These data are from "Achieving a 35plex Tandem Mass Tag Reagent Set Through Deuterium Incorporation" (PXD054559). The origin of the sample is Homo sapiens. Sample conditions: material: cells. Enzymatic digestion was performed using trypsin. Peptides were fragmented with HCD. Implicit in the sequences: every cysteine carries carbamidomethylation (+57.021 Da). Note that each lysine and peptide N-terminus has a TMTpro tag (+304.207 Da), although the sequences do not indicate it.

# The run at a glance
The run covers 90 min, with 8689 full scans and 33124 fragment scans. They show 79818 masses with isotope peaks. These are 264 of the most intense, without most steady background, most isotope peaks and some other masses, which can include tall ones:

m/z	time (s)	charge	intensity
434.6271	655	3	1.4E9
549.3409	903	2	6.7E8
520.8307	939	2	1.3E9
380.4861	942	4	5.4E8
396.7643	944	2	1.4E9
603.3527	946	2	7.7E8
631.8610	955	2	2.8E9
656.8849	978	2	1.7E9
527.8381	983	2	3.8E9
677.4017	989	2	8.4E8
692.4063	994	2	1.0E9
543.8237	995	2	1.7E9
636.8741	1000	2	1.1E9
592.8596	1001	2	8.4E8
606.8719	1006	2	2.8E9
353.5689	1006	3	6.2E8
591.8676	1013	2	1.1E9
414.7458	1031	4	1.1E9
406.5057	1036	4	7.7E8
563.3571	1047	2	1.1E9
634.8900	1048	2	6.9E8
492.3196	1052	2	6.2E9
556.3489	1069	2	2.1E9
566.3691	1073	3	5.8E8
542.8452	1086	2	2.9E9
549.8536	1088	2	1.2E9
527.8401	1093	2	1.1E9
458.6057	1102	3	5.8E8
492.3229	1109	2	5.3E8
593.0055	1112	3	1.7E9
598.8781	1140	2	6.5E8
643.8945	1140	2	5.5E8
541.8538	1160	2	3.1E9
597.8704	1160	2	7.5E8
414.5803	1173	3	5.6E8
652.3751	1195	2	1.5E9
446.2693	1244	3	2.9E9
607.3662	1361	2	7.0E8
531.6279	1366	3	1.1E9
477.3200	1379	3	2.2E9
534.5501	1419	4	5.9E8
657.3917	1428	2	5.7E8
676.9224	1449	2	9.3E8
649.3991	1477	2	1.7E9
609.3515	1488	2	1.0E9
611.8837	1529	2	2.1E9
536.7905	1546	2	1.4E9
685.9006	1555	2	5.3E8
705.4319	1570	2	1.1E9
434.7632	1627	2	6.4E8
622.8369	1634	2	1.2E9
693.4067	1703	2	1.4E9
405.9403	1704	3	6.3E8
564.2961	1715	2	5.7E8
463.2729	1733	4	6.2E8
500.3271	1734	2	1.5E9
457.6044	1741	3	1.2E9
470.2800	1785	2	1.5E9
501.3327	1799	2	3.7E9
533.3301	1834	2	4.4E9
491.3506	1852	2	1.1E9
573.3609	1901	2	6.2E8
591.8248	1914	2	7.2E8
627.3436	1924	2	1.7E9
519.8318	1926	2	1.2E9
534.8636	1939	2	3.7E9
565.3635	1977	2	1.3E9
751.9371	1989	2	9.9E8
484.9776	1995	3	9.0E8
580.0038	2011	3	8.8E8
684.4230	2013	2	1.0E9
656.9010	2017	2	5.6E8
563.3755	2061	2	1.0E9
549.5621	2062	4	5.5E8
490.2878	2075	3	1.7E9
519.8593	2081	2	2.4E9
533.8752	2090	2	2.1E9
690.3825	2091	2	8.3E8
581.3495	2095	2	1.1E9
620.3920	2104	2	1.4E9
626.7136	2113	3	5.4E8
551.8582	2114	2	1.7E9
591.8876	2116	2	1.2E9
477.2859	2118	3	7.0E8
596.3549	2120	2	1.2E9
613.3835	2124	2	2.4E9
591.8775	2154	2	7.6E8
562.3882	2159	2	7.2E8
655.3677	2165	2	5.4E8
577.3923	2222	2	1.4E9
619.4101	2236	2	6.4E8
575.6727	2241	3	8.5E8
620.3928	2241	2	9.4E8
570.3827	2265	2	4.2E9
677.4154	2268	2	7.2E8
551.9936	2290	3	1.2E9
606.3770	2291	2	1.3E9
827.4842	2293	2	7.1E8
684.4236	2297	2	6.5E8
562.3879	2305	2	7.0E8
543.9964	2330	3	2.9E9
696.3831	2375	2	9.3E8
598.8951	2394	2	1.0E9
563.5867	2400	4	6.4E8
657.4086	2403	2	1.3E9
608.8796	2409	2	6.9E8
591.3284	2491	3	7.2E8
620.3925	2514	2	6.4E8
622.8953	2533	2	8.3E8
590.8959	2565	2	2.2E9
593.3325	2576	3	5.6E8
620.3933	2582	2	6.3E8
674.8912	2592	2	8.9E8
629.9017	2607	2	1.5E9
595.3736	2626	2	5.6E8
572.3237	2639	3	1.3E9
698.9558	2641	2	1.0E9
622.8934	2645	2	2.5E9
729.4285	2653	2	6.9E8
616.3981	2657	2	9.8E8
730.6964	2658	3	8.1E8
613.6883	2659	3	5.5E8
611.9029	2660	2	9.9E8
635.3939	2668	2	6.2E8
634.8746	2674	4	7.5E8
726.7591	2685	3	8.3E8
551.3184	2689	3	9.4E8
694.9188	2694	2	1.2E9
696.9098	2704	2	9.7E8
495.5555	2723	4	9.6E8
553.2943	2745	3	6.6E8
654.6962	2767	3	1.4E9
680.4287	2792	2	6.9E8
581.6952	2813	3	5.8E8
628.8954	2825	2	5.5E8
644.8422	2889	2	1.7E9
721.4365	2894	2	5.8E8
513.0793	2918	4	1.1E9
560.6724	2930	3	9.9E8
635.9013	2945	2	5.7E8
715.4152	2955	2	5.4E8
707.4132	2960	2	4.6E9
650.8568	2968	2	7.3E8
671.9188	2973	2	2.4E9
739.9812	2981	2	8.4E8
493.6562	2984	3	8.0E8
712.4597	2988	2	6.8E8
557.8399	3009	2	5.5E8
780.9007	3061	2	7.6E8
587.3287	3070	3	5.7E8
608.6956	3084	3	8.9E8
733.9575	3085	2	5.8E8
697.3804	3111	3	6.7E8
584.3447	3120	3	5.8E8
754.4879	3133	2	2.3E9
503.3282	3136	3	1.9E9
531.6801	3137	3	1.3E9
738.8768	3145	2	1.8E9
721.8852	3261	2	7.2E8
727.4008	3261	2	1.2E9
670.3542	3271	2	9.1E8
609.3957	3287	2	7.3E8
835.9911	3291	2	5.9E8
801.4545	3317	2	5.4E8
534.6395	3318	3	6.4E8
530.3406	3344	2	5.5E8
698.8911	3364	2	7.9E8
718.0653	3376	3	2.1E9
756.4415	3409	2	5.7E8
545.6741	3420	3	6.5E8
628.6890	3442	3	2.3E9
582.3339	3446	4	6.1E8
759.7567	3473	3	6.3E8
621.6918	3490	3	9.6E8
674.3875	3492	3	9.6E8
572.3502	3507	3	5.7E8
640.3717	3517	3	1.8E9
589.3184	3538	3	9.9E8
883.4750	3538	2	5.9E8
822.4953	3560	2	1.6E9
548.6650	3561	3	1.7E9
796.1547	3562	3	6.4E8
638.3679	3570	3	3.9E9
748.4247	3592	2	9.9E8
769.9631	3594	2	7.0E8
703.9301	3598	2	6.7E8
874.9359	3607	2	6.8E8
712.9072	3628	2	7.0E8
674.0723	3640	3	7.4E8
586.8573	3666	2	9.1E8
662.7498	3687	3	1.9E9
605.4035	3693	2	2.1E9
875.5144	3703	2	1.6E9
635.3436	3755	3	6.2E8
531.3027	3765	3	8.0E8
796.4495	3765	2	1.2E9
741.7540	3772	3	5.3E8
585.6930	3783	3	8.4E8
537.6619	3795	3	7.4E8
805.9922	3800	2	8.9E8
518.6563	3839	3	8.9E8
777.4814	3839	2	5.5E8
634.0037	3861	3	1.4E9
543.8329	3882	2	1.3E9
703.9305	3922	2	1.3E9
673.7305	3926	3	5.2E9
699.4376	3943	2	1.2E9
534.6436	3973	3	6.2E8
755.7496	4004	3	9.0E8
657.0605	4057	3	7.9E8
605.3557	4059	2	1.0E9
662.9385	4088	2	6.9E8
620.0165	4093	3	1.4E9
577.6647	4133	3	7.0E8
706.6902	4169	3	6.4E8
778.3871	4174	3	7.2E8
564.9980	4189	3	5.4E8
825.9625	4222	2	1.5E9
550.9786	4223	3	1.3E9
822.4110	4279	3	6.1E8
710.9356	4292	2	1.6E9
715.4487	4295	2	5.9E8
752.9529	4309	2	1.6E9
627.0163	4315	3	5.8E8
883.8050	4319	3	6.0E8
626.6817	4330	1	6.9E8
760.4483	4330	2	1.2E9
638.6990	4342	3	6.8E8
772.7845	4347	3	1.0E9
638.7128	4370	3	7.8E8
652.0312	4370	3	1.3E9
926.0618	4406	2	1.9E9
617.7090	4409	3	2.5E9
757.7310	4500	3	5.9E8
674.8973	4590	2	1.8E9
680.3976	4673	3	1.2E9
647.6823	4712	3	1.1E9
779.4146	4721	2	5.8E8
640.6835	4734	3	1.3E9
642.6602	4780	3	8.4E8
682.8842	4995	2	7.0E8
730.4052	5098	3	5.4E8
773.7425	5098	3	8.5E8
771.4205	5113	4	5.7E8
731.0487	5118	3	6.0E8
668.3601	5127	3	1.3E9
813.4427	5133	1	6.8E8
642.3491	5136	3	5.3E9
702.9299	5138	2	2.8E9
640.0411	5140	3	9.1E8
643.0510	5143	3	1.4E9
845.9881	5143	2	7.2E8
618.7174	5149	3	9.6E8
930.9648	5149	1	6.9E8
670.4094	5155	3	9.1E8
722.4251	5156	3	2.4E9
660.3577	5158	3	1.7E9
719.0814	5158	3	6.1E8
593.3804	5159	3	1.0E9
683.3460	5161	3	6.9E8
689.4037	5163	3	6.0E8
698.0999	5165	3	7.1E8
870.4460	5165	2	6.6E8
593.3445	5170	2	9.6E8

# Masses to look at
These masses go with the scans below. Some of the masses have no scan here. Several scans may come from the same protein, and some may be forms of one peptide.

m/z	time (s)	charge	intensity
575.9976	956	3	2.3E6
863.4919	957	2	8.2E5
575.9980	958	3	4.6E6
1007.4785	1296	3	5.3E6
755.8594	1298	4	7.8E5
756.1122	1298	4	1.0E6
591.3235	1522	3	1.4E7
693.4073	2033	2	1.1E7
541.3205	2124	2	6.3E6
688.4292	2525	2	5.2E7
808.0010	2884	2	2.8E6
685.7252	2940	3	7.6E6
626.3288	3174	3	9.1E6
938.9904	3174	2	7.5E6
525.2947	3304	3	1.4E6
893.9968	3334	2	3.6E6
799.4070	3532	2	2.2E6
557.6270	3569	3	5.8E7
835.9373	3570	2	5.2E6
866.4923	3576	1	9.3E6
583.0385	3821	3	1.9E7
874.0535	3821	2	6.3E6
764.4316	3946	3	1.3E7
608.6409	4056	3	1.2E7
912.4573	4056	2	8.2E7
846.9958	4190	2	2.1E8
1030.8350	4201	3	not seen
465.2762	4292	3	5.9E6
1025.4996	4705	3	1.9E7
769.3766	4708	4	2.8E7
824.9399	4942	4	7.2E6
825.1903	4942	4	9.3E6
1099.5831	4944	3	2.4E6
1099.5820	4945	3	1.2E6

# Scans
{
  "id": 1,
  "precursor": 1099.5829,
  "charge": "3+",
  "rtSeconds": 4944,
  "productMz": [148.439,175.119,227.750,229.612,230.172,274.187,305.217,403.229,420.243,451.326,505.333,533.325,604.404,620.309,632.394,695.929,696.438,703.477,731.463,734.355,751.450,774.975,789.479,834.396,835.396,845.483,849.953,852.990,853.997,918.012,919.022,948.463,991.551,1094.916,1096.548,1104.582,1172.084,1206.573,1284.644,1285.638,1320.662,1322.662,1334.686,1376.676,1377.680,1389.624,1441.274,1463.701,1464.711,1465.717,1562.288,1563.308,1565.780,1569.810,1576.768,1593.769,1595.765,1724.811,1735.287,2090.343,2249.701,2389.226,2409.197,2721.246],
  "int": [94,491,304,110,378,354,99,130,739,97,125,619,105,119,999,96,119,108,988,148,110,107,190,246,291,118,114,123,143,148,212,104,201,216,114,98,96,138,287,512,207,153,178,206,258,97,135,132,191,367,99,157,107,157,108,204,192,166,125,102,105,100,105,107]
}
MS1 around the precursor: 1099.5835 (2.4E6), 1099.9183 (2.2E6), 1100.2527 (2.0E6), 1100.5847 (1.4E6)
Marked peaks: 175.12 (y1 +R); 274.19 (y2 +V); 403.23 (y3 +E); 834.40 (y7); 1376.68 (y12); 1463.70 (y13 +S); 420.24 (b1 +D); 533.33 (b2 +L); 632.39 (b3 +V); 731.46 (b4 +V); 852.99 (b9 2+); 505.33 (a2); 604.40 (a3); 845.48 (internal PEKW); 305.22 (intact tag); 1377.68 (y12 13C); 1464.71 (y13 13C)
Interpretation: DLVVPEKWEESGPQFITNSEEVR - almost certain
Protein: Mitotic spindle assembly checkpoint protein MAD2A (MAD2L1, Q13257)

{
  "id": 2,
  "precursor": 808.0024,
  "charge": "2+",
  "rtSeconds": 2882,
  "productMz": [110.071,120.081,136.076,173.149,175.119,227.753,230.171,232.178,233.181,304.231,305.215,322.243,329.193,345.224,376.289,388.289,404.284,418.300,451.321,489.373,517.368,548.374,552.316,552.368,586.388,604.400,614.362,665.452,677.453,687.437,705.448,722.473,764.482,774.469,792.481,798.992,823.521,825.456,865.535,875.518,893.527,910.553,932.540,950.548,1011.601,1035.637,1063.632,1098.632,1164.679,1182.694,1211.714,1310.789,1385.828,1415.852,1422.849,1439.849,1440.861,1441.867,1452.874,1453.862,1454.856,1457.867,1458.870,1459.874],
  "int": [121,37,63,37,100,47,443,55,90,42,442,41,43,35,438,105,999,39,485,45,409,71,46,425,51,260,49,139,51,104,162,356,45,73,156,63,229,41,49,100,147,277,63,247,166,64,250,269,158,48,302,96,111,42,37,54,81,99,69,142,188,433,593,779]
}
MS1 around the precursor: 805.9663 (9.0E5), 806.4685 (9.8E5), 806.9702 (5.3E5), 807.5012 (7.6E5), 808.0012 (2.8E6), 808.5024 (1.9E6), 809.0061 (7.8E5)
Marked peaks: 451.32 (y1 +K); 552.37 (y2 +T); 665.45 (y3 +L); 722.47 (y4 +G); 823.52 (y5 +T); 910.55 (y6 +S); 1011.60 (y7 +T); 1098.63 (y8 +S); 1211.71 (y9 +L); 404.28 (b1 +V); 517.37 (b2 +L); 604.40 (b3 +S); 705.45 (b4 +T); 792.48 (b5 +S); 893.53 (b6 +T); 950.55 (b7 +G); 1063.63 (b8 +L); 1164.68 (b9 +T); 586.39 (b3-H2O); 687.44 (b4-H2O); 774.47 (b5-H2O); 875.52 (b6-H2O); 932.54 (b7-H2O); 376.29 (a1); 489.37 (a2); 677.45 (a4); 764.48 (a5); 865.54 (a6); 1035.64 (a8); 798.99 (precursor-H2O 2+); 305.22 (intact tag)
Interpretation: VLSTSTGLTK - almost certain
Protein: RNA-binding protein 26 (RBM26, Q5T8P6)

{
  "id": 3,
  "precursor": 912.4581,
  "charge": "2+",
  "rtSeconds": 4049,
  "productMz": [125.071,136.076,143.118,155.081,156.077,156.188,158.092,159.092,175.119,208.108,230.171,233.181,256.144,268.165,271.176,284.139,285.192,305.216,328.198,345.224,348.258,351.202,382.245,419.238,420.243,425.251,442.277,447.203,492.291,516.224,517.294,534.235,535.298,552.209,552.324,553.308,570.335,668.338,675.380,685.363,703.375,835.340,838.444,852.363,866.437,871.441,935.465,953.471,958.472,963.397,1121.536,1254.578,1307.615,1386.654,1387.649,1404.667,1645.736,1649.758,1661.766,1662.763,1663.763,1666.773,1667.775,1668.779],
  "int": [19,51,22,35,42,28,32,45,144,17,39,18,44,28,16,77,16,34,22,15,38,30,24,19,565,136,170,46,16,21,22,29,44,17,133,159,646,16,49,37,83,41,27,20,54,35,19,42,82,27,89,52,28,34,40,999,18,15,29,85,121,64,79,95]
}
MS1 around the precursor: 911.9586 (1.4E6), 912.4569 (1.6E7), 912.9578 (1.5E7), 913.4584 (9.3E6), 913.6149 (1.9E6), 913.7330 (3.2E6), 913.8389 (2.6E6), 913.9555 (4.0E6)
Marked peaks: 175.12 (y1 +R); 345.22 (y3 +GL); 442.28 (y4 +P); 570.34 (y5 +Q); 685.36 (y6 +D); 871.44 (y7 +W); 958.47 (y8 +S); 1121.54 (y9 +Y); 1307.62 (y10 +W); 1404.67 (y11 +P); 420.24 (b1 +D); 517.29 (b2 +P); 703.38 (b3 +W); 866.44 (b4 +Y); 953.47 (b5 +S); 1254.58 (b7 +WD); 158.09 (y1-NH3); 271.18 (y2-NH3); 328.20 (y3-NH3); 425.25 (y4-NH3); 553.31 (y5-NH3); 668.34 (y6-NH3); 1386.65 (y11-H2O); 1387.65 (y11-NH3); 935.47 (b5-H2O); 675.38 (a3); 838.44 (a4); 155.08 (internal PG); 256.14 (internal PW-CO); 268.17 (internal PGL); 284.14 (internal PW); 447.20 (internal PWY); 534.24 (internal PWYS); 552.21 (internal YSWD); 835.34 (internal PWYSWD); 136.08 (immonium Y); 159.09 (immonium W); 305.22 (intact tag)
Interpretation: DPWYSWDQPGLR - almost certain
Protein: NADH dehydrogenase [ubiquinone] 1 beta subcomplex subunit 8, mitochondrial (NDUFB8, O95169)

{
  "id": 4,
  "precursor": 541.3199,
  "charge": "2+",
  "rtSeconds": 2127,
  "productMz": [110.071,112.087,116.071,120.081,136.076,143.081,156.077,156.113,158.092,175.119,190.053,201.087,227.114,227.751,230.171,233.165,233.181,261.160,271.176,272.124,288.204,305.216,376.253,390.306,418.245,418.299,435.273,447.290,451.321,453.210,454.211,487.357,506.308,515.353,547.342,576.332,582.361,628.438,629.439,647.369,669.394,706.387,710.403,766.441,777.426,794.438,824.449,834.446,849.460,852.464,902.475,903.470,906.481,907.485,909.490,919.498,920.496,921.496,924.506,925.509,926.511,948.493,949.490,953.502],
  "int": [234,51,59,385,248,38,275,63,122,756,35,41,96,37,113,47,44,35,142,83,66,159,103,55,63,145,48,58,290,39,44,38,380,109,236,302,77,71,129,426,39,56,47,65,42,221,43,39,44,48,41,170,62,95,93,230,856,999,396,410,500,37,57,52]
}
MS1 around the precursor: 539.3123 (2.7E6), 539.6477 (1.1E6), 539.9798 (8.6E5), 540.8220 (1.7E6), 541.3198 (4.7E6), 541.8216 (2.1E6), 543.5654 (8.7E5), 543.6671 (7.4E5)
Marked peaks: 175.12 (y1 +R); 288.20 (y2 +L); 435.27 (y3 +F); 506.31 (y4 +A); 706.39 (y6 +AE); 376.25 (b1 +A); 447.29 (b2 +A); 576.33 (b3 +E); 647.37 (b4 +A); 794.44 (b5 +F); 158.09 (y1-NH3); 271.18 (y2-NH3); 418.25 (y3-NH3); 766.44 (a5); 272.12 (internal AEA); 112.09 (immonium R-NH3); 120.08 (immonium F); 305.22 (intact tag)
Interpretation: AAEAFLR - almost certain
Protein: Ribosome biogenesis protein BMS1 homolog (BMS1, Q14692)

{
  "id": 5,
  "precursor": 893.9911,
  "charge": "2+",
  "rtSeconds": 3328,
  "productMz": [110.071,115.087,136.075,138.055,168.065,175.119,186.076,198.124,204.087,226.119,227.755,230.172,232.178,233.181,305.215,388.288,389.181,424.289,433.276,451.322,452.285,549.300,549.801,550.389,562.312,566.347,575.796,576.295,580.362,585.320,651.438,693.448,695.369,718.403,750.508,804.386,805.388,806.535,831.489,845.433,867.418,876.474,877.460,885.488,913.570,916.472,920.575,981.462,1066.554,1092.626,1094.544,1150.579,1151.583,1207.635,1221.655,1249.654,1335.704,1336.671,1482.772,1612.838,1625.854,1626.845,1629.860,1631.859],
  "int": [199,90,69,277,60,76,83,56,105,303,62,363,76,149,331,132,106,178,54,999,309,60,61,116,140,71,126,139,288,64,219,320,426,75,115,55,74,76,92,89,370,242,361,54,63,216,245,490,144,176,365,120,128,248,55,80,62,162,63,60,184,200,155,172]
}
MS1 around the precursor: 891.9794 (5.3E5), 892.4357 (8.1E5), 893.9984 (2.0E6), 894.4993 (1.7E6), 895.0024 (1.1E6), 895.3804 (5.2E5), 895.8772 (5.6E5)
Marked peaks: 451.32 (y1 +K); 580.36 (y2 +E); 693.45 (y3 +L); 806.54 (y4 +I); 920.58 (y5 +N); 1092.63 (y7 +GD); 1335.70 (y9 +QD); 452.29 (b1 +F); 695.37 (b3 +QD); 867.42 (b5 +GD); 981.46 (b6 +N); 1094.54 (b7 +I); 1207.64 (b8 +L); 1336.67 (b9 +E); 424.29 (a1); 1066.55 (a7); 885.49 (precursor-NH3 2+); 305.22 (intact tag)
Interpretation: FQDGDNILEK - highly likely
Protein: Protein fem-1 homolog B (FEM1B, Q9UK73)

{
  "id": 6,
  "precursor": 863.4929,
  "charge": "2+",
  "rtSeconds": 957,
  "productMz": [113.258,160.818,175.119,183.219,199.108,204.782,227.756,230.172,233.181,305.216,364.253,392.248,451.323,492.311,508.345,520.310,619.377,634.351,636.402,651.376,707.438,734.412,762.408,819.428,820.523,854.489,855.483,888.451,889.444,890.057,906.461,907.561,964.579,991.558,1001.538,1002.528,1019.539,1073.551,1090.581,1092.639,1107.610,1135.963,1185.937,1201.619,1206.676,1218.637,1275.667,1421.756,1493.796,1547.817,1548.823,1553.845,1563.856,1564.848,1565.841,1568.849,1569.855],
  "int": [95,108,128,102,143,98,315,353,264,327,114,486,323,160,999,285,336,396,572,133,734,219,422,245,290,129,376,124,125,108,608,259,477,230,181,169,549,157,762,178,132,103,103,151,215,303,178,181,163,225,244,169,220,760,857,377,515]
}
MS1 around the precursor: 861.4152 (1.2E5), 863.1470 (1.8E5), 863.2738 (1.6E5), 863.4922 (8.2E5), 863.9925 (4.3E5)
Marked peaks: 451.32 (y1 +K); 508.35 (y2 +G); 636.40 (y3 +Q); 707.44 (y4 +A); 820.52 (y5 +L); 907.56 (y6 +S); 964.58 (y7 +G); 1092.64 (y8 +Q); 1206.68 (y9 +N); 392.25 (b1 +S); 520.31 (b2 +Q); 634.35 (b3 +N); 762.41 (b4 +Q); 819.43 (b5 +G); 906.46 (b6 +S); 1019.54 (b7 +L); 1090.58 (b8 +A); 1218.64 (b9 +Q); 1275.67 (b10 +G); 619.38 (y3-NH3); 888.45 (b6-H2O); 889.44 (b6-NH3); 1001.54 (b7-H2O); 1002.53 (b7-NH3); 1073.55 (b8-NH3); 1201.62 (b9-NH3); 364.25 (a1); 492.31 (a2); 734.41 (a4); 991.56 (a7); 854.49 (precursor-H2O 2+); 305.22 (intact tag)
Interpretation: SQNQGSLAQGK - almost certain
Protein: Phosphatidylinositide phosphatase SAC2 (INPP5F, Q9Y2H2)

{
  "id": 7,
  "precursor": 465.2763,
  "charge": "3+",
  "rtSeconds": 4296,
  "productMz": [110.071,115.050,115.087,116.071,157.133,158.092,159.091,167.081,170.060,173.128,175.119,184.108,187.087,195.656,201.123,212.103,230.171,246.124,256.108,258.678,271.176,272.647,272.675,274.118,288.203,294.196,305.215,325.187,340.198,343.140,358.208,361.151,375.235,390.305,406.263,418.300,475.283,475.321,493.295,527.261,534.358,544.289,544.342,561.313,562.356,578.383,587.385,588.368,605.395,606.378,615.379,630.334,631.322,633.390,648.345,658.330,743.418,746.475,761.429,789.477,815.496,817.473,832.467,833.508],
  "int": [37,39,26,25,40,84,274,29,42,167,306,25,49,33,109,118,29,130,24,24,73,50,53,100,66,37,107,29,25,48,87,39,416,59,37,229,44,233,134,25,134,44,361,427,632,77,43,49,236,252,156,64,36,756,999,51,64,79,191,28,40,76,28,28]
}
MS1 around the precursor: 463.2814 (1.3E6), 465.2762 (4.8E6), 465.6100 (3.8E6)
Marked peaks: 175.12 (y1 +R); 288.20 (y2 +I); 375.24 (y3 +S); 561.31 (y4 +W); 648.35 (y5 +S); 761.43 (y6 +L); 832.47 (y7 +A); 418.30 (b1 +L); 475.32 (b2 +G); 562.36 (b3 +S); 633.39 (b4 +A); 746.48 (b5 +L); 833.51 (b6 +S); 158.09 (y1-NH3); 271.18 (y2-NH3); 358.21 (y3-NH3); 544.29 (y4-NH3); 272.65 (y4-NH3 2+); 630.33 (y5-H2O); 631.32 (y5-NH3); 743.42 (y6-H2O); 544.34 (b3-H2O); 615.38 (b4-H2O); 815.50 (b6-H2O); 390.31 (a1); 534.36 (a3); 605.40 (a4); 173.13 (internal LS-CO); 201.12 (internal LS); 246.12 (internal SW-CO); 256.11 (internal SW-H2O); 274.12 (internal SW); 343.14 (internal SWS-H2O); 361.15 (internal SWS); 159.09 (immonium W); 305.22 (intact tag)
Interpretation: LGSALSWSIR - almost certain
Protein: Nuclear pore complex protein Nup85 (NUP85, Q9BW27)

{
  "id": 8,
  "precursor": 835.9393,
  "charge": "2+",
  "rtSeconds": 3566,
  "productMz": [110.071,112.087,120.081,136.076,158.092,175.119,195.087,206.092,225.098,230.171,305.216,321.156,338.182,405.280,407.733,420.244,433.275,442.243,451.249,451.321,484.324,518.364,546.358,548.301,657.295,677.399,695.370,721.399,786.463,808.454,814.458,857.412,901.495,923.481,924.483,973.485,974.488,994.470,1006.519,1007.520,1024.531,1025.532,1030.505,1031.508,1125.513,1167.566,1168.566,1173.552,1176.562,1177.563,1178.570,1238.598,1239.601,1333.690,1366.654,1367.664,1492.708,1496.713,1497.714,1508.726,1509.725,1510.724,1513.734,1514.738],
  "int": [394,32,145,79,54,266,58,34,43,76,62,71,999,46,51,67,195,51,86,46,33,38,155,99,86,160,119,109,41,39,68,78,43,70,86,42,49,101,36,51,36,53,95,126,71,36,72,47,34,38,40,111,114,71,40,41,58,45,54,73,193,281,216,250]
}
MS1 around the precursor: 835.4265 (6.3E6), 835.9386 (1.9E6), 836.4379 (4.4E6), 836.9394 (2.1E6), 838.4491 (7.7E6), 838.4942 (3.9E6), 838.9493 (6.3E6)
Marked peaks: 175.12 (y1 +R); 338.18 (y2 +Y); 657.30 (y5 +FGD); 857.41 (y7 +SL); 994.47 (y8 +H); 1125.51 (y9 +M); 1238.60 (y10 +L); 433.28 (b1 +Q); 546.36 (b2 +L); 677.40 (b3 +M); 814.46 (b4 +H); 901.50 (b5 +S); 451.25 (b5 2+); 1333.69 (b9); 158.09 (y1-NH3); 321.16 (y2-NH3); 442.24 (b5-H2O 2+); 405.28 (a1); 518.36 (a2); 786.46 (a4); 225.10 (internal HS); 110.07 (immonium H); 112.09 (immonium R-NH3); 120.08 (immonium F); 136.08 (immonium Y); 305.22 (intact tag); 1239.60 (y10 13C)
Interpretation: QLMHSLFGDYR - almost certain
Protein: UPF0488 protein C8orf33 (C8orf33, Q9H7E9)
Another precursor seems to contribute: DQFLDTLQAHGHDVNSFVR, charge 3, m/z 835.09; its peaks: 548.30 (b2); 695.37 (b3); 721.40 (y6); 808.45 (b4); 923.48 (b5); 973.49 (y8); 1024.53 (b6); 1030.51 (y9); 1167.57 (y10); 1366.65 (y12)

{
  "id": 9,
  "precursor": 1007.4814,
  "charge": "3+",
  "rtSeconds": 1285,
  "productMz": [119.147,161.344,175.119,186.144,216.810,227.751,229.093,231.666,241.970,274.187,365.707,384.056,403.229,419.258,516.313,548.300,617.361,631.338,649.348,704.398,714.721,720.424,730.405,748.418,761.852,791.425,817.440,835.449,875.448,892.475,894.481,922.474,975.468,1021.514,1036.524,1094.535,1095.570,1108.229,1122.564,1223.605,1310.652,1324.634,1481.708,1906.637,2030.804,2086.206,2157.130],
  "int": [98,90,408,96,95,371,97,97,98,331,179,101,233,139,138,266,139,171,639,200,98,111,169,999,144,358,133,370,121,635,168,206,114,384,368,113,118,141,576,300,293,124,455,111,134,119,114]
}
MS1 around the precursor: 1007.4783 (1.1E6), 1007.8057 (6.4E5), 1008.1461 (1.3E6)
Marked peaks: 175.12 (y1 +R); 274.19 (y2 +V); 403.23 (y3 +E); 516.31 (y4 +L); 617.36 (y5 +T); 704.40 (y6 +S); 791.43 (y7 +S); 892.48 (y8 +T); 1021.51 (y9 +E); 1122.56 (y10 +T); 1223.61 (y11 +T); 1310.65 (y12 +S); 1481.71 (y14 +GN); 419.26 (b1 +N); 548.30 (b2 +E); 649.35 (b3 +T); 748.42 (b4 +V); 835.45 (b5 +S); 922.47 (b6 +S); 1036.52 (b7 +N); 1324.63 (b10 +SSN); 875.45 (y8-NH3); 631.34 (b3-H2O); 730.41 (b4-H2O); 817.44 (b5-H2O); 720.42 (a4); 894.48 (a6); 229.09 (internal NN)
Interpretation: NETVSSNSSNNTGNSTTETSSTLEVR - almost certain
Protein: Spermatid perinuclear RNA-binding protein (STRBP, Q96SI9)

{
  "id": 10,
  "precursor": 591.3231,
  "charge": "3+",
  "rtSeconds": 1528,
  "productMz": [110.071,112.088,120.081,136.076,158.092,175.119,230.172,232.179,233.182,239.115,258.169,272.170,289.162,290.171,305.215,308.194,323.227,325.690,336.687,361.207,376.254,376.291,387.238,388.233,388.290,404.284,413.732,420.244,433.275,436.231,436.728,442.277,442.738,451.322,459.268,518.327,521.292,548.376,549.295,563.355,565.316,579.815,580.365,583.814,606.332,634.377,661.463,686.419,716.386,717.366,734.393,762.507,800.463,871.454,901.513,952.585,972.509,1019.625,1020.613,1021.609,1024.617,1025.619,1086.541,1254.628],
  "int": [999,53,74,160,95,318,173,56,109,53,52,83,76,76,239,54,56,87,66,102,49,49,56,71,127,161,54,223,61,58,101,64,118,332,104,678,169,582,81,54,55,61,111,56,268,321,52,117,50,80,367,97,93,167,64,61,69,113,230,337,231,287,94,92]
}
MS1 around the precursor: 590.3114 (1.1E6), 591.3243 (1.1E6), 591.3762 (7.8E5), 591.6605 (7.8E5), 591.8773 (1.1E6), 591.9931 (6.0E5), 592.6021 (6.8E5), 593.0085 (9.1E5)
Marked peaks: 175.12 (y1 +R); 289.16 (y3 +GG); 388.23 (y4 +V); 459.27 (y5 +A); 606.33 (y6 +F); 734.39 (y7 +Q); 871.45 (y8 +H); 436.23 (y8 2+); 972.51 (y9 +T); 1086.54 (y10 +N); 1254.63 (y12 +PA); 404.28 (b1 +V); 518.33 (b2 +N); 686.42 (b4 +PA); 800.46 (b5 +N); 901.51 (b6 +T); 583.81 (b8 2+ +HQ); 158.09 (y1-NH3); 717.37 (y7-NH3); 376.29 (a1); 239.12 (internal TH); 110.07 (immonium H); 112.09 (immonium R-NH3); 120.08 (immonium F); 305.22 (intact tag)
Interpretation: VNPANTHQFAVGGR - almost certain
Protein: DDB1- and CUL4-associated factor 8 (DCAF8, Q5TAQ9)

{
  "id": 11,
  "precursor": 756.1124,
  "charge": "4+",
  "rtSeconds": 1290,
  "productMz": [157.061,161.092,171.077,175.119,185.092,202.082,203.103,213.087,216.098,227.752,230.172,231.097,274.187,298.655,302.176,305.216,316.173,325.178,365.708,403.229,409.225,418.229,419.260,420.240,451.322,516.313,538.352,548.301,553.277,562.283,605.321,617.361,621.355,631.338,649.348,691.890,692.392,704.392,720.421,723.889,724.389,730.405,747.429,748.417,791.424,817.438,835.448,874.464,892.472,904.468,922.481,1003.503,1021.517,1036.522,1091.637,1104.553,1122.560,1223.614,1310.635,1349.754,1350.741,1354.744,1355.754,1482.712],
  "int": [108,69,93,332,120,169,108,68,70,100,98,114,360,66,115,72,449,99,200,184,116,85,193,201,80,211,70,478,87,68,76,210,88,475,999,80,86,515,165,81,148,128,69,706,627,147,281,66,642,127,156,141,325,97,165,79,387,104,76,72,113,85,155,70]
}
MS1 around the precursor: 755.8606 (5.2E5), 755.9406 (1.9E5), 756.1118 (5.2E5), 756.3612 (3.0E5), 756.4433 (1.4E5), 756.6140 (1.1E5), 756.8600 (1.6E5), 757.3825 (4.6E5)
Marked peaks: 175.12 (y1 +R); 274.19 (y2 +V); 403.23 (y3 +E); 516.31 (y4 +L); 617.36 (y5 +T); 704.39 (y6 +S); 791.42 (y7 +S); 892.47 (y8 +T); 1021.52 (y9 +E); 1122.56 (y10 +T); 1223.61 (y11 +T); 1310.64 (y12 +S); 419.26 (b1 +N); 548.30 (b2 +E); 649.35 (b3 +T); 748.42 (b4 +V); 835.45 (b5 +S); 922.48 (b6 +S); 1036.52 (b7 +N); 874.46 (y8-H2O); 1003.50 (y9-H2O); 1104.55 (y10-H2O); 553.28 (y10-NH3 2+); 631.34 (b3-H2O); 730.41 (b4-H2O); 817.44 (b5-H2O); 904.47 (b6-H2O); 621.36 (a3); 720.42 (a4); 185.09 (internal TT-H2O); 202.08 (internal SN); 203.10 (internal TT); 213.09 (internal ET-H2O); 216.10 (internal NT); 231.10 (internal ET); 305.22 (intact tag)
Interpretation: NETVSSNSSNNTGNSTTETSSTLEVR with an M+1 precursor - highly likely
Protein: Spermatid perinuclear RNA-binding protein (STRBP, Q96SI9)

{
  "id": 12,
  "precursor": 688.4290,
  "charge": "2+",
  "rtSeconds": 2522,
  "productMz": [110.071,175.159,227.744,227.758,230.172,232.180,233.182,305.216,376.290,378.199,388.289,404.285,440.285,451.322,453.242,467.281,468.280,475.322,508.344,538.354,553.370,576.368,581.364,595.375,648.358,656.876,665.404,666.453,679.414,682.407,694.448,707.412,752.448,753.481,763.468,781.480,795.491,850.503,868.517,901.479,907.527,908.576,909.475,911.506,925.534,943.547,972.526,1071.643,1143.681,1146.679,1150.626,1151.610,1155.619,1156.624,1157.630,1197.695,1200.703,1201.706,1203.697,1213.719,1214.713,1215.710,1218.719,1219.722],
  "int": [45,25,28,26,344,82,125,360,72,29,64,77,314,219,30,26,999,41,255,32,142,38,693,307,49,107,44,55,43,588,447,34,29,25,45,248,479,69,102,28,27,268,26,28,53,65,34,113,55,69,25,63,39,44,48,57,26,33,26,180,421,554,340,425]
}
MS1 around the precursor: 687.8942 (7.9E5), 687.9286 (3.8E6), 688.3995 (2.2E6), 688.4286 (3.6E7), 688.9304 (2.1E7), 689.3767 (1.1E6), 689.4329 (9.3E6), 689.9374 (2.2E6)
Marked peaks: 451.32 (y1 +K); 508.34 (y2 +G); 595.38 (y3 +S); 682.41 (y4 +S); 795.49 (y5 +L); 908.58 (y6 +I); 468.28 (b1 +Y); 581.36 (b2 +I); 694.45 (b3 +L); 781.48 (b4 +S); 868.52 (b5 +S); 925.53 (b6 +G); 763.47 (b4-H2O); 850.50 (b5-H2O); 907.53 (b6-H2O); 440.29 (a1); 553.37 (a2); 666.45 (a3); 753.48 (a4); 305.22 (intact tag)
Interpretation: YILSSGK - almost certain
Protein: Cleavage stimulation factor subunit 1 (CSTF1, Q05048)

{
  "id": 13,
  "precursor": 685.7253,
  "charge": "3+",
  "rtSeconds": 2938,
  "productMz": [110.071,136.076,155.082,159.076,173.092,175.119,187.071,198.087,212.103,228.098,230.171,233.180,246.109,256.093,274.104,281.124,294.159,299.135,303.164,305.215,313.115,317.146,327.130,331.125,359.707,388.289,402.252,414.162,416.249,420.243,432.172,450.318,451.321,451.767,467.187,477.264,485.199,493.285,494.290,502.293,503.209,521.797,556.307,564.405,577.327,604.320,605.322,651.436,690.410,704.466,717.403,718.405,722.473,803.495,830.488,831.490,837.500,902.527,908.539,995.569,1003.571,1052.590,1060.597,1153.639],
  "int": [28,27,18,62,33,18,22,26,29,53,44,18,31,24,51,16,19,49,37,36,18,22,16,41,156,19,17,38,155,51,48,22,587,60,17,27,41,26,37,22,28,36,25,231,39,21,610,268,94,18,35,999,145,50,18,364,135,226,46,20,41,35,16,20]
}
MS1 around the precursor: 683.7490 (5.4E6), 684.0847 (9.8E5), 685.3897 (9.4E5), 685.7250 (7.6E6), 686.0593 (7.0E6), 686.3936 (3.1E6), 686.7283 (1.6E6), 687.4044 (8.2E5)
Marked peaks: 451.32 (y1 +K); 564.41 (y2 +I); 651.44 (y3 +S); 722.47 (y4 +A); 837.50 (y5 +D); 908.54 (y6 +A); 995.57 (y7 +S); 1052.59 (y8 +G); 1153.64 (y9 +T); 577.33 (y9 2+); 420.24 (b1 +D); 477.26 (b2 +G); 605.32 (b3 +Q); 718.41 (b4 +L); 831.49 (b5 +I); 902.53 (b6 +A); 1003.57 (b7 +T); 1060.60 (b8 +G); 704.47 (y4-H2O); 690.41 (a4); 803.50 (a5); 155.08 (internal AT-H2O); 159.08 (internal TG); 173.09 (internal AT); 187.07 (internal AD); 228.10 (internal TGS-H2O); 246.11 (internal TGS); 256.09 (internal SAD-H2O); 274.10 (internal SAD); 317.15 (internal ATGS); 331.13 (internal GSAD); 305.22 (intact tag)
Interpretation: DGQLIATGSADASIK - almost certain
Protein: Cleavage stimulation factor subunit 1 (CSTF1, Q05048)

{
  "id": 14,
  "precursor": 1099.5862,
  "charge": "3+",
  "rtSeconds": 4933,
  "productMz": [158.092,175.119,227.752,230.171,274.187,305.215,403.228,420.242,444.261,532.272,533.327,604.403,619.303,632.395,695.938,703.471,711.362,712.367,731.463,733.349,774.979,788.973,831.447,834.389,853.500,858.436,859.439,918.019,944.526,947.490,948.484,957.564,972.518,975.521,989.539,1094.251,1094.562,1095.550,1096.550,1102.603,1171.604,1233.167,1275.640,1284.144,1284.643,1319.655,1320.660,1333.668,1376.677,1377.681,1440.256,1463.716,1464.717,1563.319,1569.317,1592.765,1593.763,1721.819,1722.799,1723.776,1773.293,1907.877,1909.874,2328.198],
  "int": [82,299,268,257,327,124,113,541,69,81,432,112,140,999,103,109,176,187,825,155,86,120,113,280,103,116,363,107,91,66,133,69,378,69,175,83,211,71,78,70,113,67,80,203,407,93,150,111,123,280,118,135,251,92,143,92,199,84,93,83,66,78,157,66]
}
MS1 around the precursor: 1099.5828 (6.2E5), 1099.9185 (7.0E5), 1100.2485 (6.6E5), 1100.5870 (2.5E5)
Same precursor as scan 1 and at about the same time. Recurring here: scan 1's b3, b4, y1, y2, y3, y7, y12 and y13.
Marked peaks: 175.12 (y1 +R); 274.19 (y2 +V); 403.23 (y3 +E); 532.27 (y4 +E); 619.30 (y5 +S); 733.35 (y6 +N); 834.39 (y7 +T); 947.49 (y8 +I); 1094.56 (y9 +F); 1319.66 (y11 +PQ); 1376.68 (y12 +G); 1463.72 (y13 +S); 1592.77 (y14 +E); 1721.82 (y15 +E); 1907.88 (y16 +W); 420.24 (b1 +D); 533.33 (b2 +L); 632.40 (b3 +V); 731.46 (b4 +V); 957.56 (b6 +PE); 989.54 (b12 2+); 158.09 (y1-NH3); 604.40 (a3); 703.47 (a4); 305.22 (intact tag)
Interpretation: DLVVPEKWEESGPQFITNSEEVR - almost certain
Protein: Mitotic spindle assembly checkpoint protein MAD2A (MAD2L1, Q13257)

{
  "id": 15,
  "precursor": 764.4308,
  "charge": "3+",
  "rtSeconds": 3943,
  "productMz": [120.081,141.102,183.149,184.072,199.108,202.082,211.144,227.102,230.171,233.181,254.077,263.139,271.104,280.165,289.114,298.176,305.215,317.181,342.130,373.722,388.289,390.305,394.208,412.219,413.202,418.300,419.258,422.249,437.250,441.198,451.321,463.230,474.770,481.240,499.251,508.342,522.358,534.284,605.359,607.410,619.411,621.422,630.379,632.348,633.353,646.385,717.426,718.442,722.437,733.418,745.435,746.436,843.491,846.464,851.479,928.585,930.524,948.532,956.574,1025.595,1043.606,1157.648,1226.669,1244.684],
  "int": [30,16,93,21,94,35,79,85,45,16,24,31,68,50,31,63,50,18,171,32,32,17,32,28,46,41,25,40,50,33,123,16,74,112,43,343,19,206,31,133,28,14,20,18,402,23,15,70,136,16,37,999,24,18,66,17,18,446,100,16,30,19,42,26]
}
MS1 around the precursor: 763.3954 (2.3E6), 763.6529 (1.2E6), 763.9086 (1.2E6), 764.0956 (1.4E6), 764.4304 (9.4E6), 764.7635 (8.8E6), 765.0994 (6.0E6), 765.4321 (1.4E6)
Marked peaks: 451.32 (y1 +K); 508.34 (y2 +G); 607.41 (y3 +V); 722.44 (y4 +D); 851.48 (y5 +E); 948.53 (y6 +P); 474.77 (y6 2+); 419.26 (b1 +N); 534.28 (b2 +D); 633.35 (b3 +V); 746.44 (b4 +L); 843.49 (b5 +P); 956.57 (b6 +L); 1043.61 (b7 +S); 1157.65 (b8 +N); 1244.68 (b9 +S); 930.52 (y6-H2O); 1025.60 (b7-H2O); 1226.67 (b9-H2O); 605.36 (a3); 718.44 (a4); 928.59 (a6); 183.15 (internal LP-CO); 184.07 (internal SN-H2O); 199.11 (internal PE-CO); 202.08 (internal SN); 211.14 (internal LP); 227.10 (internal PE); 271.10 (internal SNS-H2O); 280.17 (internal PLS-H2O); 289.11 (internal SNS); 298.18 (internal PLS); 342.13 (internal PED); 412.22 (internal PLSN); 413.20 (internal SVPE); 441.20 (internal VPED); 499.25 (internal PLSNS); 305.22 (intact tag)
Interpretation: NDVLPLSNSVPEDVGK - almost certain
Protein: Small glutamine-rich tetratricopeptide repeat-containing protein beta (SGTB, Q96EQ0)

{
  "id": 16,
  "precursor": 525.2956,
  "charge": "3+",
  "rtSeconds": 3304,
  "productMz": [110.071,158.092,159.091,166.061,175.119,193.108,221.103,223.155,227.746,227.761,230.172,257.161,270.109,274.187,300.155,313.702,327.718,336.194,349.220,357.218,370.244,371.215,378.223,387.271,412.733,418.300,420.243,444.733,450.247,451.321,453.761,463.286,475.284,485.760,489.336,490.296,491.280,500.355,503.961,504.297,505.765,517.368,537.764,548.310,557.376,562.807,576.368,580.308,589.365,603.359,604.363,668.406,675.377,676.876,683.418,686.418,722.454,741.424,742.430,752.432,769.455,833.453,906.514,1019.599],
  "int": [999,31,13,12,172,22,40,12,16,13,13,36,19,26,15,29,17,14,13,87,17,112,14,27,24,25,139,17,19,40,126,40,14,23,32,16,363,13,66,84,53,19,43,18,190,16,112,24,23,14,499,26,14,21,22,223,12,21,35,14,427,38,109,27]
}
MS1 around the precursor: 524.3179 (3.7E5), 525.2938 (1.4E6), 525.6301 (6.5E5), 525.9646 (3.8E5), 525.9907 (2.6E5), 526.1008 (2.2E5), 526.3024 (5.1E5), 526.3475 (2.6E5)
Marked peaks: 175.12 (y1 +R); 274.19 (y2 +V); 387.27 (y3 +I); 500.36 (y4 +L); 557.38 (y5 +G); 686.42 (y6 +E); 833.45 (y7 +M(ox)); 485.76 (y8 2+ +H); 420.24 (b1 +D); 491.28 (b2 +A); 604.36 (b3 +L); 741.42 (b4 +H); 371.22 (b4 2+); 444.73 (b5 2+ +M(ox)); 537.76 (b7 2+ +EG); 158.09 (y1-NH3); 257.16 (y2-NH3); 370.24 (y3-NH3); 668.41 (y6-H2O); 769.46 (y7-CH4SO); 906.51 (y8-CH4SO); 453.76 (y8-CH4SO 2+); 1019.60 (y9-CH4SO); 463.29 (a2); 576.37 (a3); 503.96 (precursor-CH4SO 3+); 300.16 (internal EGL); 110.07 (immonium H); 504.30 (precursor-CH4SO 3+ 13C)
Interpretation: DALHM(ox)EGLIVR - almost certain
Protein: Protein fem-1 homolog B (FEM1B, Q9UK73)

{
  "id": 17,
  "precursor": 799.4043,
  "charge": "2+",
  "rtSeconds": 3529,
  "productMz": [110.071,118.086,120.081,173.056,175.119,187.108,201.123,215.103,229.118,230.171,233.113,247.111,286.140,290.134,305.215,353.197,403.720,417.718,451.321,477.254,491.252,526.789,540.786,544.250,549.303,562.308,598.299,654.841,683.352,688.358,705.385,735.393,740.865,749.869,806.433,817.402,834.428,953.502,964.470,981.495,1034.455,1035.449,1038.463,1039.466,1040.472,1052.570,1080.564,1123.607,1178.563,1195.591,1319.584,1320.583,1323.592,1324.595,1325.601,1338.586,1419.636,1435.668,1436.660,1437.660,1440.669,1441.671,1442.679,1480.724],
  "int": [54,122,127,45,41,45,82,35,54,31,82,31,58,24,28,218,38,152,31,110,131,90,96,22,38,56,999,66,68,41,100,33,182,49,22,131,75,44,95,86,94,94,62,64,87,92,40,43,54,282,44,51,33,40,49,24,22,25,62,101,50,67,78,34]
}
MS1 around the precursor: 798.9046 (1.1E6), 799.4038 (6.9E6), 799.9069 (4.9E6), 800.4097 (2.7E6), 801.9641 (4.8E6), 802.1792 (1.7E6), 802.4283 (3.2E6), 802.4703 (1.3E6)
Marked peaks: 118.09 (y1 +V); 233.11 (y2 +D); 290.13 (y3 +G); 705.39 (b3 +RED); 834.43 (b4 +E); 981.50 (b5 +F); 491.25 (b5 2+); 1080.56 (b6 +V); 540.79 (b6 2+); 1195.59 (b7 +D); 598.30 (b7 2+); 654.84 (b8 2+ +L); 683.35 (b9 2+ +G); 1480.72 (b10 +D); 740.87 (b10 2+); 215.10 (y2-H2O); 688.36 (b3-NH3); 817.40 (b4-NH3); 964.47 (b5-NH3); 1178.56 (b7-NH3); 806.43 (a4); 953.50 (a5); 1052.57 (a6); 173.06 (internal GD); 201.12 (internal DL-CO); 229.12 (internal DL); 286.14 (internal DLG); 120.08 (immonium F); 305.22 (intact tag)
Interpretation: REDEFVDLGDV - almost certain
Protein: Myotubularin-related protein 12 (MTMR12, Q9C0I1)

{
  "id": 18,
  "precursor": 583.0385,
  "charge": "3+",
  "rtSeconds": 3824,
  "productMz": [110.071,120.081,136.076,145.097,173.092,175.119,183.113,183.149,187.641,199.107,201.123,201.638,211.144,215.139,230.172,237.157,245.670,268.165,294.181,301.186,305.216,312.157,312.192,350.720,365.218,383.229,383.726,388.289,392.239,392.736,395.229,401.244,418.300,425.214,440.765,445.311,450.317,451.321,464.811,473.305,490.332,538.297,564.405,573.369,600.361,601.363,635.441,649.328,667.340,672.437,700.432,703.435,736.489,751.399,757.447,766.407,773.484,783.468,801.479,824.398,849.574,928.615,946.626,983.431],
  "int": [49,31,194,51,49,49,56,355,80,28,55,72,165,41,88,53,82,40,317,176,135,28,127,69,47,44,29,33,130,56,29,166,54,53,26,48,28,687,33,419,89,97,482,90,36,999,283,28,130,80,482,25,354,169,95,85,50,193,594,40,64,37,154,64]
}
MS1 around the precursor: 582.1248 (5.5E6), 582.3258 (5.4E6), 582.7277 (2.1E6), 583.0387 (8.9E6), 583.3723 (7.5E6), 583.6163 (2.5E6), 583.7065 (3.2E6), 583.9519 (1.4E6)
Marked peaks: 451.32 (y1 +K); 564.41 (y2 +L); 635.44 (y3 +A); 736.49 (y4 +T); 849.57 (y5 +L); 946.63 (y6 +P); 473.31 (b2 +PA); 601.36 (b3 +Q); 700.43 (b4 +V); 801.48 (b5 +T); 928.62 (y6-H2O); 464.81 (y6-H2O 2+); 783.47 (b5-H2O); 445.31 (a2); 573.37 (a3); 672.44 (a4); 773.48 (a5); 145.10 (internal TA-CO); 173.09 (internal TA); 183.11 (internal VT-H2O); 183.15 (internal PL-CO); 199.11 (internal TP); 201.12 (internal VT); 211.14 (internal PL); 215.14 (internal LT); 294.18 (internal TPL-H2O); 312.19 (internal TPL); 383.23 (internal PLTA); 305.22 (intact tag)
Interpretation: PAQVTPLTALK - almost certain
Protein: Mitochondrial 10-formyltetrahydrofolate dehydrogenase (ALDH1L2, Q3SY69) (or a close relative)

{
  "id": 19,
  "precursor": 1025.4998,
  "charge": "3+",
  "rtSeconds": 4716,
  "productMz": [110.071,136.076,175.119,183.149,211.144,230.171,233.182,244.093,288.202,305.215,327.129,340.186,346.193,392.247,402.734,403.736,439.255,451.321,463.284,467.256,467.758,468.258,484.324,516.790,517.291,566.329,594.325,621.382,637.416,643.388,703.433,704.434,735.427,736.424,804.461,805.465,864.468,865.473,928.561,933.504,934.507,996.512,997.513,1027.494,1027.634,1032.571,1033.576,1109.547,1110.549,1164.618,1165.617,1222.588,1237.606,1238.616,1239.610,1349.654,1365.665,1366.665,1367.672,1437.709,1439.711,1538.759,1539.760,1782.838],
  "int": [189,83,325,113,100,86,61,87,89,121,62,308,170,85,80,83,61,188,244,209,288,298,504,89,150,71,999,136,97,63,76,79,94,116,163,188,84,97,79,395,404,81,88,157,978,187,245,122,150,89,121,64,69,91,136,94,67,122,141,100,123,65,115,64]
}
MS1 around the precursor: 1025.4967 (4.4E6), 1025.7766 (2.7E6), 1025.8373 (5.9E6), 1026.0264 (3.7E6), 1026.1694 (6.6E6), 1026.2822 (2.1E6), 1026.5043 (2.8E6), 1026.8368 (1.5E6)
Marked peaks: 175.12 (y1 +R); 288.20 (y2 +I); 484.32 (y4 +PV); 621.38 (y5 +H); 735.43 (y6 +N); 864.47 (y7 +E); 1109.55 (y9 +NM); 1237.61 (y10 +Q); 1365.67 (y11 +Q); 392.25 (b1 +S); 463.28 (b2 +A); 594.33 (b3 +M); 804.46 (b5 +PI); 933.50 (b6 +E); 1032.57 (b7 +V); 566.33 (a3); 340.19 (internal PIE); 439.26 (internal PIEV); 110.07 (immonium H); 305.22 (intact tag); 934.51 (b6 13C); 1110.55 (y9 13C); 1238.62 (y10 13C); 1239.61 (y10 13C2)
Interpretation: SAMPIEVMMNETAQQNMENHPVIR - almost certain
Protein: Cleavage stimulation factor subunit 1 (CSTF1, Q05048)

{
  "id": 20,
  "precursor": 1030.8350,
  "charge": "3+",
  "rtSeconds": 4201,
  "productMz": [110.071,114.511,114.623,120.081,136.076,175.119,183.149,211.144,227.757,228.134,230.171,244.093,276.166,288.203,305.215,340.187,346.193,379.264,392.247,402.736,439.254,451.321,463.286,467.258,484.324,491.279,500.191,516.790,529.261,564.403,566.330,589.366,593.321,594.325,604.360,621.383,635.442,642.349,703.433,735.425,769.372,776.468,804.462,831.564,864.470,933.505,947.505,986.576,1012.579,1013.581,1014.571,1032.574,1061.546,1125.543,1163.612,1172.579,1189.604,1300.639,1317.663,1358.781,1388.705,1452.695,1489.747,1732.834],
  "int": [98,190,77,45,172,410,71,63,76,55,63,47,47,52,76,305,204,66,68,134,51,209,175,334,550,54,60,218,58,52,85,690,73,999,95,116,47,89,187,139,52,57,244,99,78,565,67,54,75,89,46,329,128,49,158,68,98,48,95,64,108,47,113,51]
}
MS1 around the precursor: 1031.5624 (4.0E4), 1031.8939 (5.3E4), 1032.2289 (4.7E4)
Relative to scan 19, the neutral mass is about 16.01 Da heavier. Recurring here: that scan's b6, b7, y1, y2, y4, y5, y6 and y7. Moved by the same mass: scan 19's y9 to 1125.54.
Marked peaks: 175.12 (y1 +R); 288.20 (y2 +I); 484.32 (y4 +PV); 621.38 (y5 +H); 735.43 (y6 +N); 864.47 (y7 +E); 1125.54 (y9 +NM(ox)); 1452.70 (y12 +AQQ); 392.25 (b1 +S); 463.29 (b2 +A); 594.33 (b3 +M); 804.46 (b5 +PI); 933.51 (b6 +E); 1032.57 (b7 +V); 1163.61 (b8 +M); 604.36 (y5-NH3); 947.51 (y8-CH4SO); 1061.55 (y9-CH4SO); 1189.60 (y10-CH4SO); 1317.66 (y11-CH4SO); 1388.71 (y12-CH4SO); 1489.75 (y13-CH4SO); 1732.83 (y15-CH4SO); 1014.57 (b7-H2O); 566.33 (a3); 776.47 (a5); 183.15 (internal PI-CO); 211.14 (internal PI); 244.09 (internal NE); 340.19 (internal PIE); 439.25 (internal PIEV); 110.07 (immonium H); 305.22 (intact tag)
Interpretation: SAMPIEVMMNETAQQNM(ox)ENHPVIR - almost certain
Protein: Cleavage stimulation factor subunit 1 (CSTF1, Q05048)

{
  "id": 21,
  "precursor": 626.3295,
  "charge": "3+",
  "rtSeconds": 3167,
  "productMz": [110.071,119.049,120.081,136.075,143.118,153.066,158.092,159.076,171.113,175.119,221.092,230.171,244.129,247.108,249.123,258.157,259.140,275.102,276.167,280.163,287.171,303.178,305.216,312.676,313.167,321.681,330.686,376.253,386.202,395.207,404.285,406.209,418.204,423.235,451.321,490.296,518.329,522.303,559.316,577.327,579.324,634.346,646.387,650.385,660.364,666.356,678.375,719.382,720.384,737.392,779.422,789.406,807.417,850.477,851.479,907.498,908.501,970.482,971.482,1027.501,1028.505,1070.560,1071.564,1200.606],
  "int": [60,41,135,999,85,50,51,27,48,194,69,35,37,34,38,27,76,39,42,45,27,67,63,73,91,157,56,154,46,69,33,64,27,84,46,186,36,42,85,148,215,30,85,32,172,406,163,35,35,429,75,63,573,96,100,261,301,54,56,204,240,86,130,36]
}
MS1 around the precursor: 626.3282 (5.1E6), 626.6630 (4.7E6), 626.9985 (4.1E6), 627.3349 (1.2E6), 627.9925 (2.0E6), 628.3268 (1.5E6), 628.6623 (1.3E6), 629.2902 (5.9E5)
Marked peaks: 175.12 (y1 +R); 276.17 (y2 +T); 423.24 (y3 +F); 522.30 (y4 +V); 579.32 (y5 +G); 666.36 (y6 +S); 737.39 (y7 +A); 850.48 (y8 +L); 907.50 (y9 +G); 1070.56 (y10 +Y); 376.25 (b1 +A); 490.30 (b2 +N); 577.33 (b3 +S); 678.38 (b4 +T); 807.42 (b5 +E); 970.48 (b6 +Y); 1027.50 (b7 +G); 158.09 (y1-NH3); 258.16 (y2-H2O); 259.14 (y2-NH3); 406.21 (y3-NH3); 719.38 (y7-H2O); 559.32 (b3-H2O); 660.36 (b4-H2O); 789.41 (b5-H2O); 779.42 (a5); 143.12 (internal GL-CO); 159.08 (internal AS); 171.11 (internal GL); 221.09 (internal YG); 244.13 (internal SGV); 249.12 (internal FT); 120.08 (immonium F); 136.08 (immonium Y); 305.22 (intact tag); 851.48 (y8 13C); 908.50 (y9 13C); 971.48 (b6 13C); 1028.51 (b7 13C)
Interpretation: ANSTEYGLASGVFTR - almost certain
Protein: Mitochondrial 10-formyltetrahydrofolate dehydrogenase (ALDH1L2, Q3SY69)

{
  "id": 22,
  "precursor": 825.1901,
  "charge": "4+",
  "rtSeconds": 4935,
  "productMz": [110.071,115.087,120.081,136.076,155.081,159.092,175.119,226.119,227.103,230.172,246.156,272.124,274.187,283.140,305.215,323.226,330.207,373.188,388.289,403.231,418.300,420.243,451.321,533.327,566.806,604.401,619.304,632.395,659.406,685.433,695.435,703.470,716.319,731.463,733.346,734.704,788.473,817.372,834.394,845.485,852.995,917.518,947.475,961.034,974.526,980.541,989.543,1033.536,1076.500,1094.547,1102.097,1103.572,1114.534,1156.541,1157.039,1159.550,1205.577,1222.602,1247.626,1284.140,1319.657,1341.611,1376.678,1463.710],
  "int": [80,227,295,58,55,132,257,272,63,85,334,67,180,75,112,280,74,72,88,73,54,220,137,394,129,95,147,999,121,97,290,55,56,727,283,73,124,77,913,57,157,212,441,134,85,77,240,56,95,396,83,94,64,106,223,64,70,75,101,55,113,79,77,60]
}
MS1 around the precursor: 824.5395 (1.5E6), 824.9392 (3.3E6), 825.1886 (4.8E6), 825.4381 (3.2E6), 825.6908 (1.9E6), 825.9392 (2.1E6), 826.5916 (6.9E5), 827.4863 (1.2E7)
Marked peaks: 175.12 (y1 +R); 274.19 (y2 +V); 403.23 (y3 +E); 619.30 (y5 +SE); 733.35 (y6 +N); 834.39 (y7 +T); 947.48 (y8 +I); 1094.55 (y9 +F); 1222.60 (y10 +Q); 1319.66 (y11 +P); 1376.68 (y12 +G); 1463.71 (y13 +S); 420.24 (b1 +D); 533.33 (b2 +L); 632.40 (b3 +V); 731.46 (b4 +V); 695.44 (b7 2+ +PEK); 788.47 (b8 2+ +W); 853.00 (b9 2+ +E); 917.52 (b10 2+ +E); 961.03 (b11 2+ +S); 989.54 (b12 2+ +G); 1102.10 (b14 2+ +PQ); 716.32 (y6-NH3); 817.37 (y7-NH3); 1205.58 (y10-NH3); 980.54 (b12-H2O 2+); 604.40 (a3); 703.47 (a4); 155.08 (internal GP); 226.12 (internal PQ); 227.10 (internal PE); 283.14 (internal GPQ); 373.19 (internal PQF); 659.41 (internal PEK); 845.49 (internal PEKW); 974.53 (internal PEKWE); 1103.57 (internal PEKWEE); 120.08 (immonium F); 159.09 (immonium W); 305.22 (intact tag)
Interpretation: DLVVPEKWEESGPQFITNSEEVR with an M+1 precursor - almost certain
Protein: Mitotic spindle assembly checkpoint protein MAD2A (MAD2L1, Q13257)

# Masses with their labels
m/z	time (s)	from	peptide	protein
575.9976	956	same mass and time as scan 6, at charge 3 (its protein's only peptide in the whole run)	SQNQGSLAQGK	INPP5F (rests on one peptide)
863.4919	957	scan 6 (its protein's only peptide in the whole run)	SQNQGSLAQGK	INPP5F (rests on one peptide)
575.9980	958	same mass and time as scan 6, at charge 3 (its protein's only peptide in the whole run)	SQNQGSLAQGK	INPP5F (rests on one peptide)
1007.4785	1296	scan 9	NETVSSNSSNNTGNSTTETSSTLEVR	STRBP
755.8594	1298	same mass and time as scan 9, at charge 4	NETVSSNSSNNTGNSTTETSSTLEVR	STRBP
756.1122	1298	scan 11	NETVSSNSSNNTGNSTTETSSTLEVR with an M+1 precursor	STRBP
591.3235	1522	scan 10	VNPANTHQFAVGGR	DCAF8
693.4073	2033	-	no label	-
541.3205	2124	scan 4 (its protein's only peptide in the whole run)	AAEAFLR	BMS1 (rests on one peptide)
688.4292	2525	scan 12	YILSSGK	CSTF1
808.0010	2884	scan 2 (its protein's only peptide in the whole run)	VLSTSTGLTK	RBM26 (rests on one peptide)
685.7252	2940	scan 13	DGQLIATGSADASIK	CSTF1
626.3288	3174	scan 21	ANSTEYGLASGVFTR	ALDH1L2
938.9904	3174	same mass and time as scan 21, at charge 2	ANSTEYGLASGVFTR	ALDH1L2
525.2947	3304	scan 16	DALHM(ox)EGLIVR	FEM1B
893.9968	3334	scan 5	FQDGDNILEK	FEM1B
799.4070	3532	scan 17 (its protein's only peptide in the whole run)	REDEFVDLGDV	MTMR12 (rests on one peptide)
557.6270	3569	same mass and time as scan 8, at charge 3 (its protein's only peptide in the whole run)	QLMHSLFGDYR	C8orf33 (rests on one peptide)
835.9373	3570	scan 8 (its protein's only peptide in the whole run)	QLMHSLFGDYR	C8orf33 (rests on one peptide)
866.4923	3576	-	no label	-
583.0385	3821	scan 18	PAQVTPLTALK	ALDH1L2 (or a close relative)
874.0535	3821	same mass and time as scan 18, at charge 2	PAQVTPLTALK	ALDH1L2 (or a close relative)
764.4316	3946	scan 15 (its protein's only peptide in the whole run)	NDVLPLSNSVPEDVGK	SGTB (rests on one peptide)
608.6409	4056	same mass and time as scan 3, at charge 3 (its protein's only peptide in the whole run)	DPWYSWDQPGLR	NDUFB8 (rests on one peptide)
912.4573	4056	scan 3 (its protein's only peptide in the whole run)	DPWYSWDQPGLR	NDUFB8 (rests on one peptide)
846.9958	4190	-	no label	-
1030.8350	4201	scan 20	SAMPIEVMMNETAQQNM(ox)ENHPVIR	CSTF1
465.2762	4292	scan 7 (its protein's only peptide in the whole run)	LGSALSWSIR	NUP85 (rests on one peptide)
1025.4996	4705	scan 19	SAMPIEVMMNETAQQNMENHPVIR	CSTF1
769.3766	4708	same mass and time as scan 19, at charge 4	SAMPIEVMMNETAQQNMENHPVIR	CSTF1
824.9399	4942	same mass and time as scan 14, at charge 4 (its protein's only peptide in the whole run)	DLVVPEKWEESGPQFITNSEEVR	MAD2L1 (rests on one peptide)
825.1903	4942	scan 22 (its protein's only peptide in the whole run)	DLVVPEKWEESGPQFITNSEEVR with an M+1 precursor	MAD2L1 (rests on one peptide)
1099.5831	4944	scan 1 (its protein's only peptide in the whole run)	DLVVPEKWEESGPQFITNSEEVR	MAD2L1 (rests on one peptide)
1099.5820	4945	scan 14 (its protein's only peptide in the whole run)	DLVVPEKWEESGPQFITNSEEVR	MAD2L1 (rests on one peptide)

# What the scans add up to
- Scans 5 and 16: 2 peptides of Protein fem-1 homolog B (FEM1B, Q9UK73). These scans cover residues 284-293 and 322-332 of its 627 residues.
- Scans 12, 13, 19 and 20: 3 peptides of Cleavage stimulation factor subunit 1 (CSTF1, Q05048). These scans cover residues 119-133, 144-167 and 320-326 of its 431 residues.
- Scans 18 and 21: 2 peptides of Mitochondrial 10-formyltetrahydrofolate dehydrogenase (ALDH1L2, Q3SY69). These scans cover residues 619-629 and 848-862 of its 923 residues. 1 of the peptides could also come from a close relative.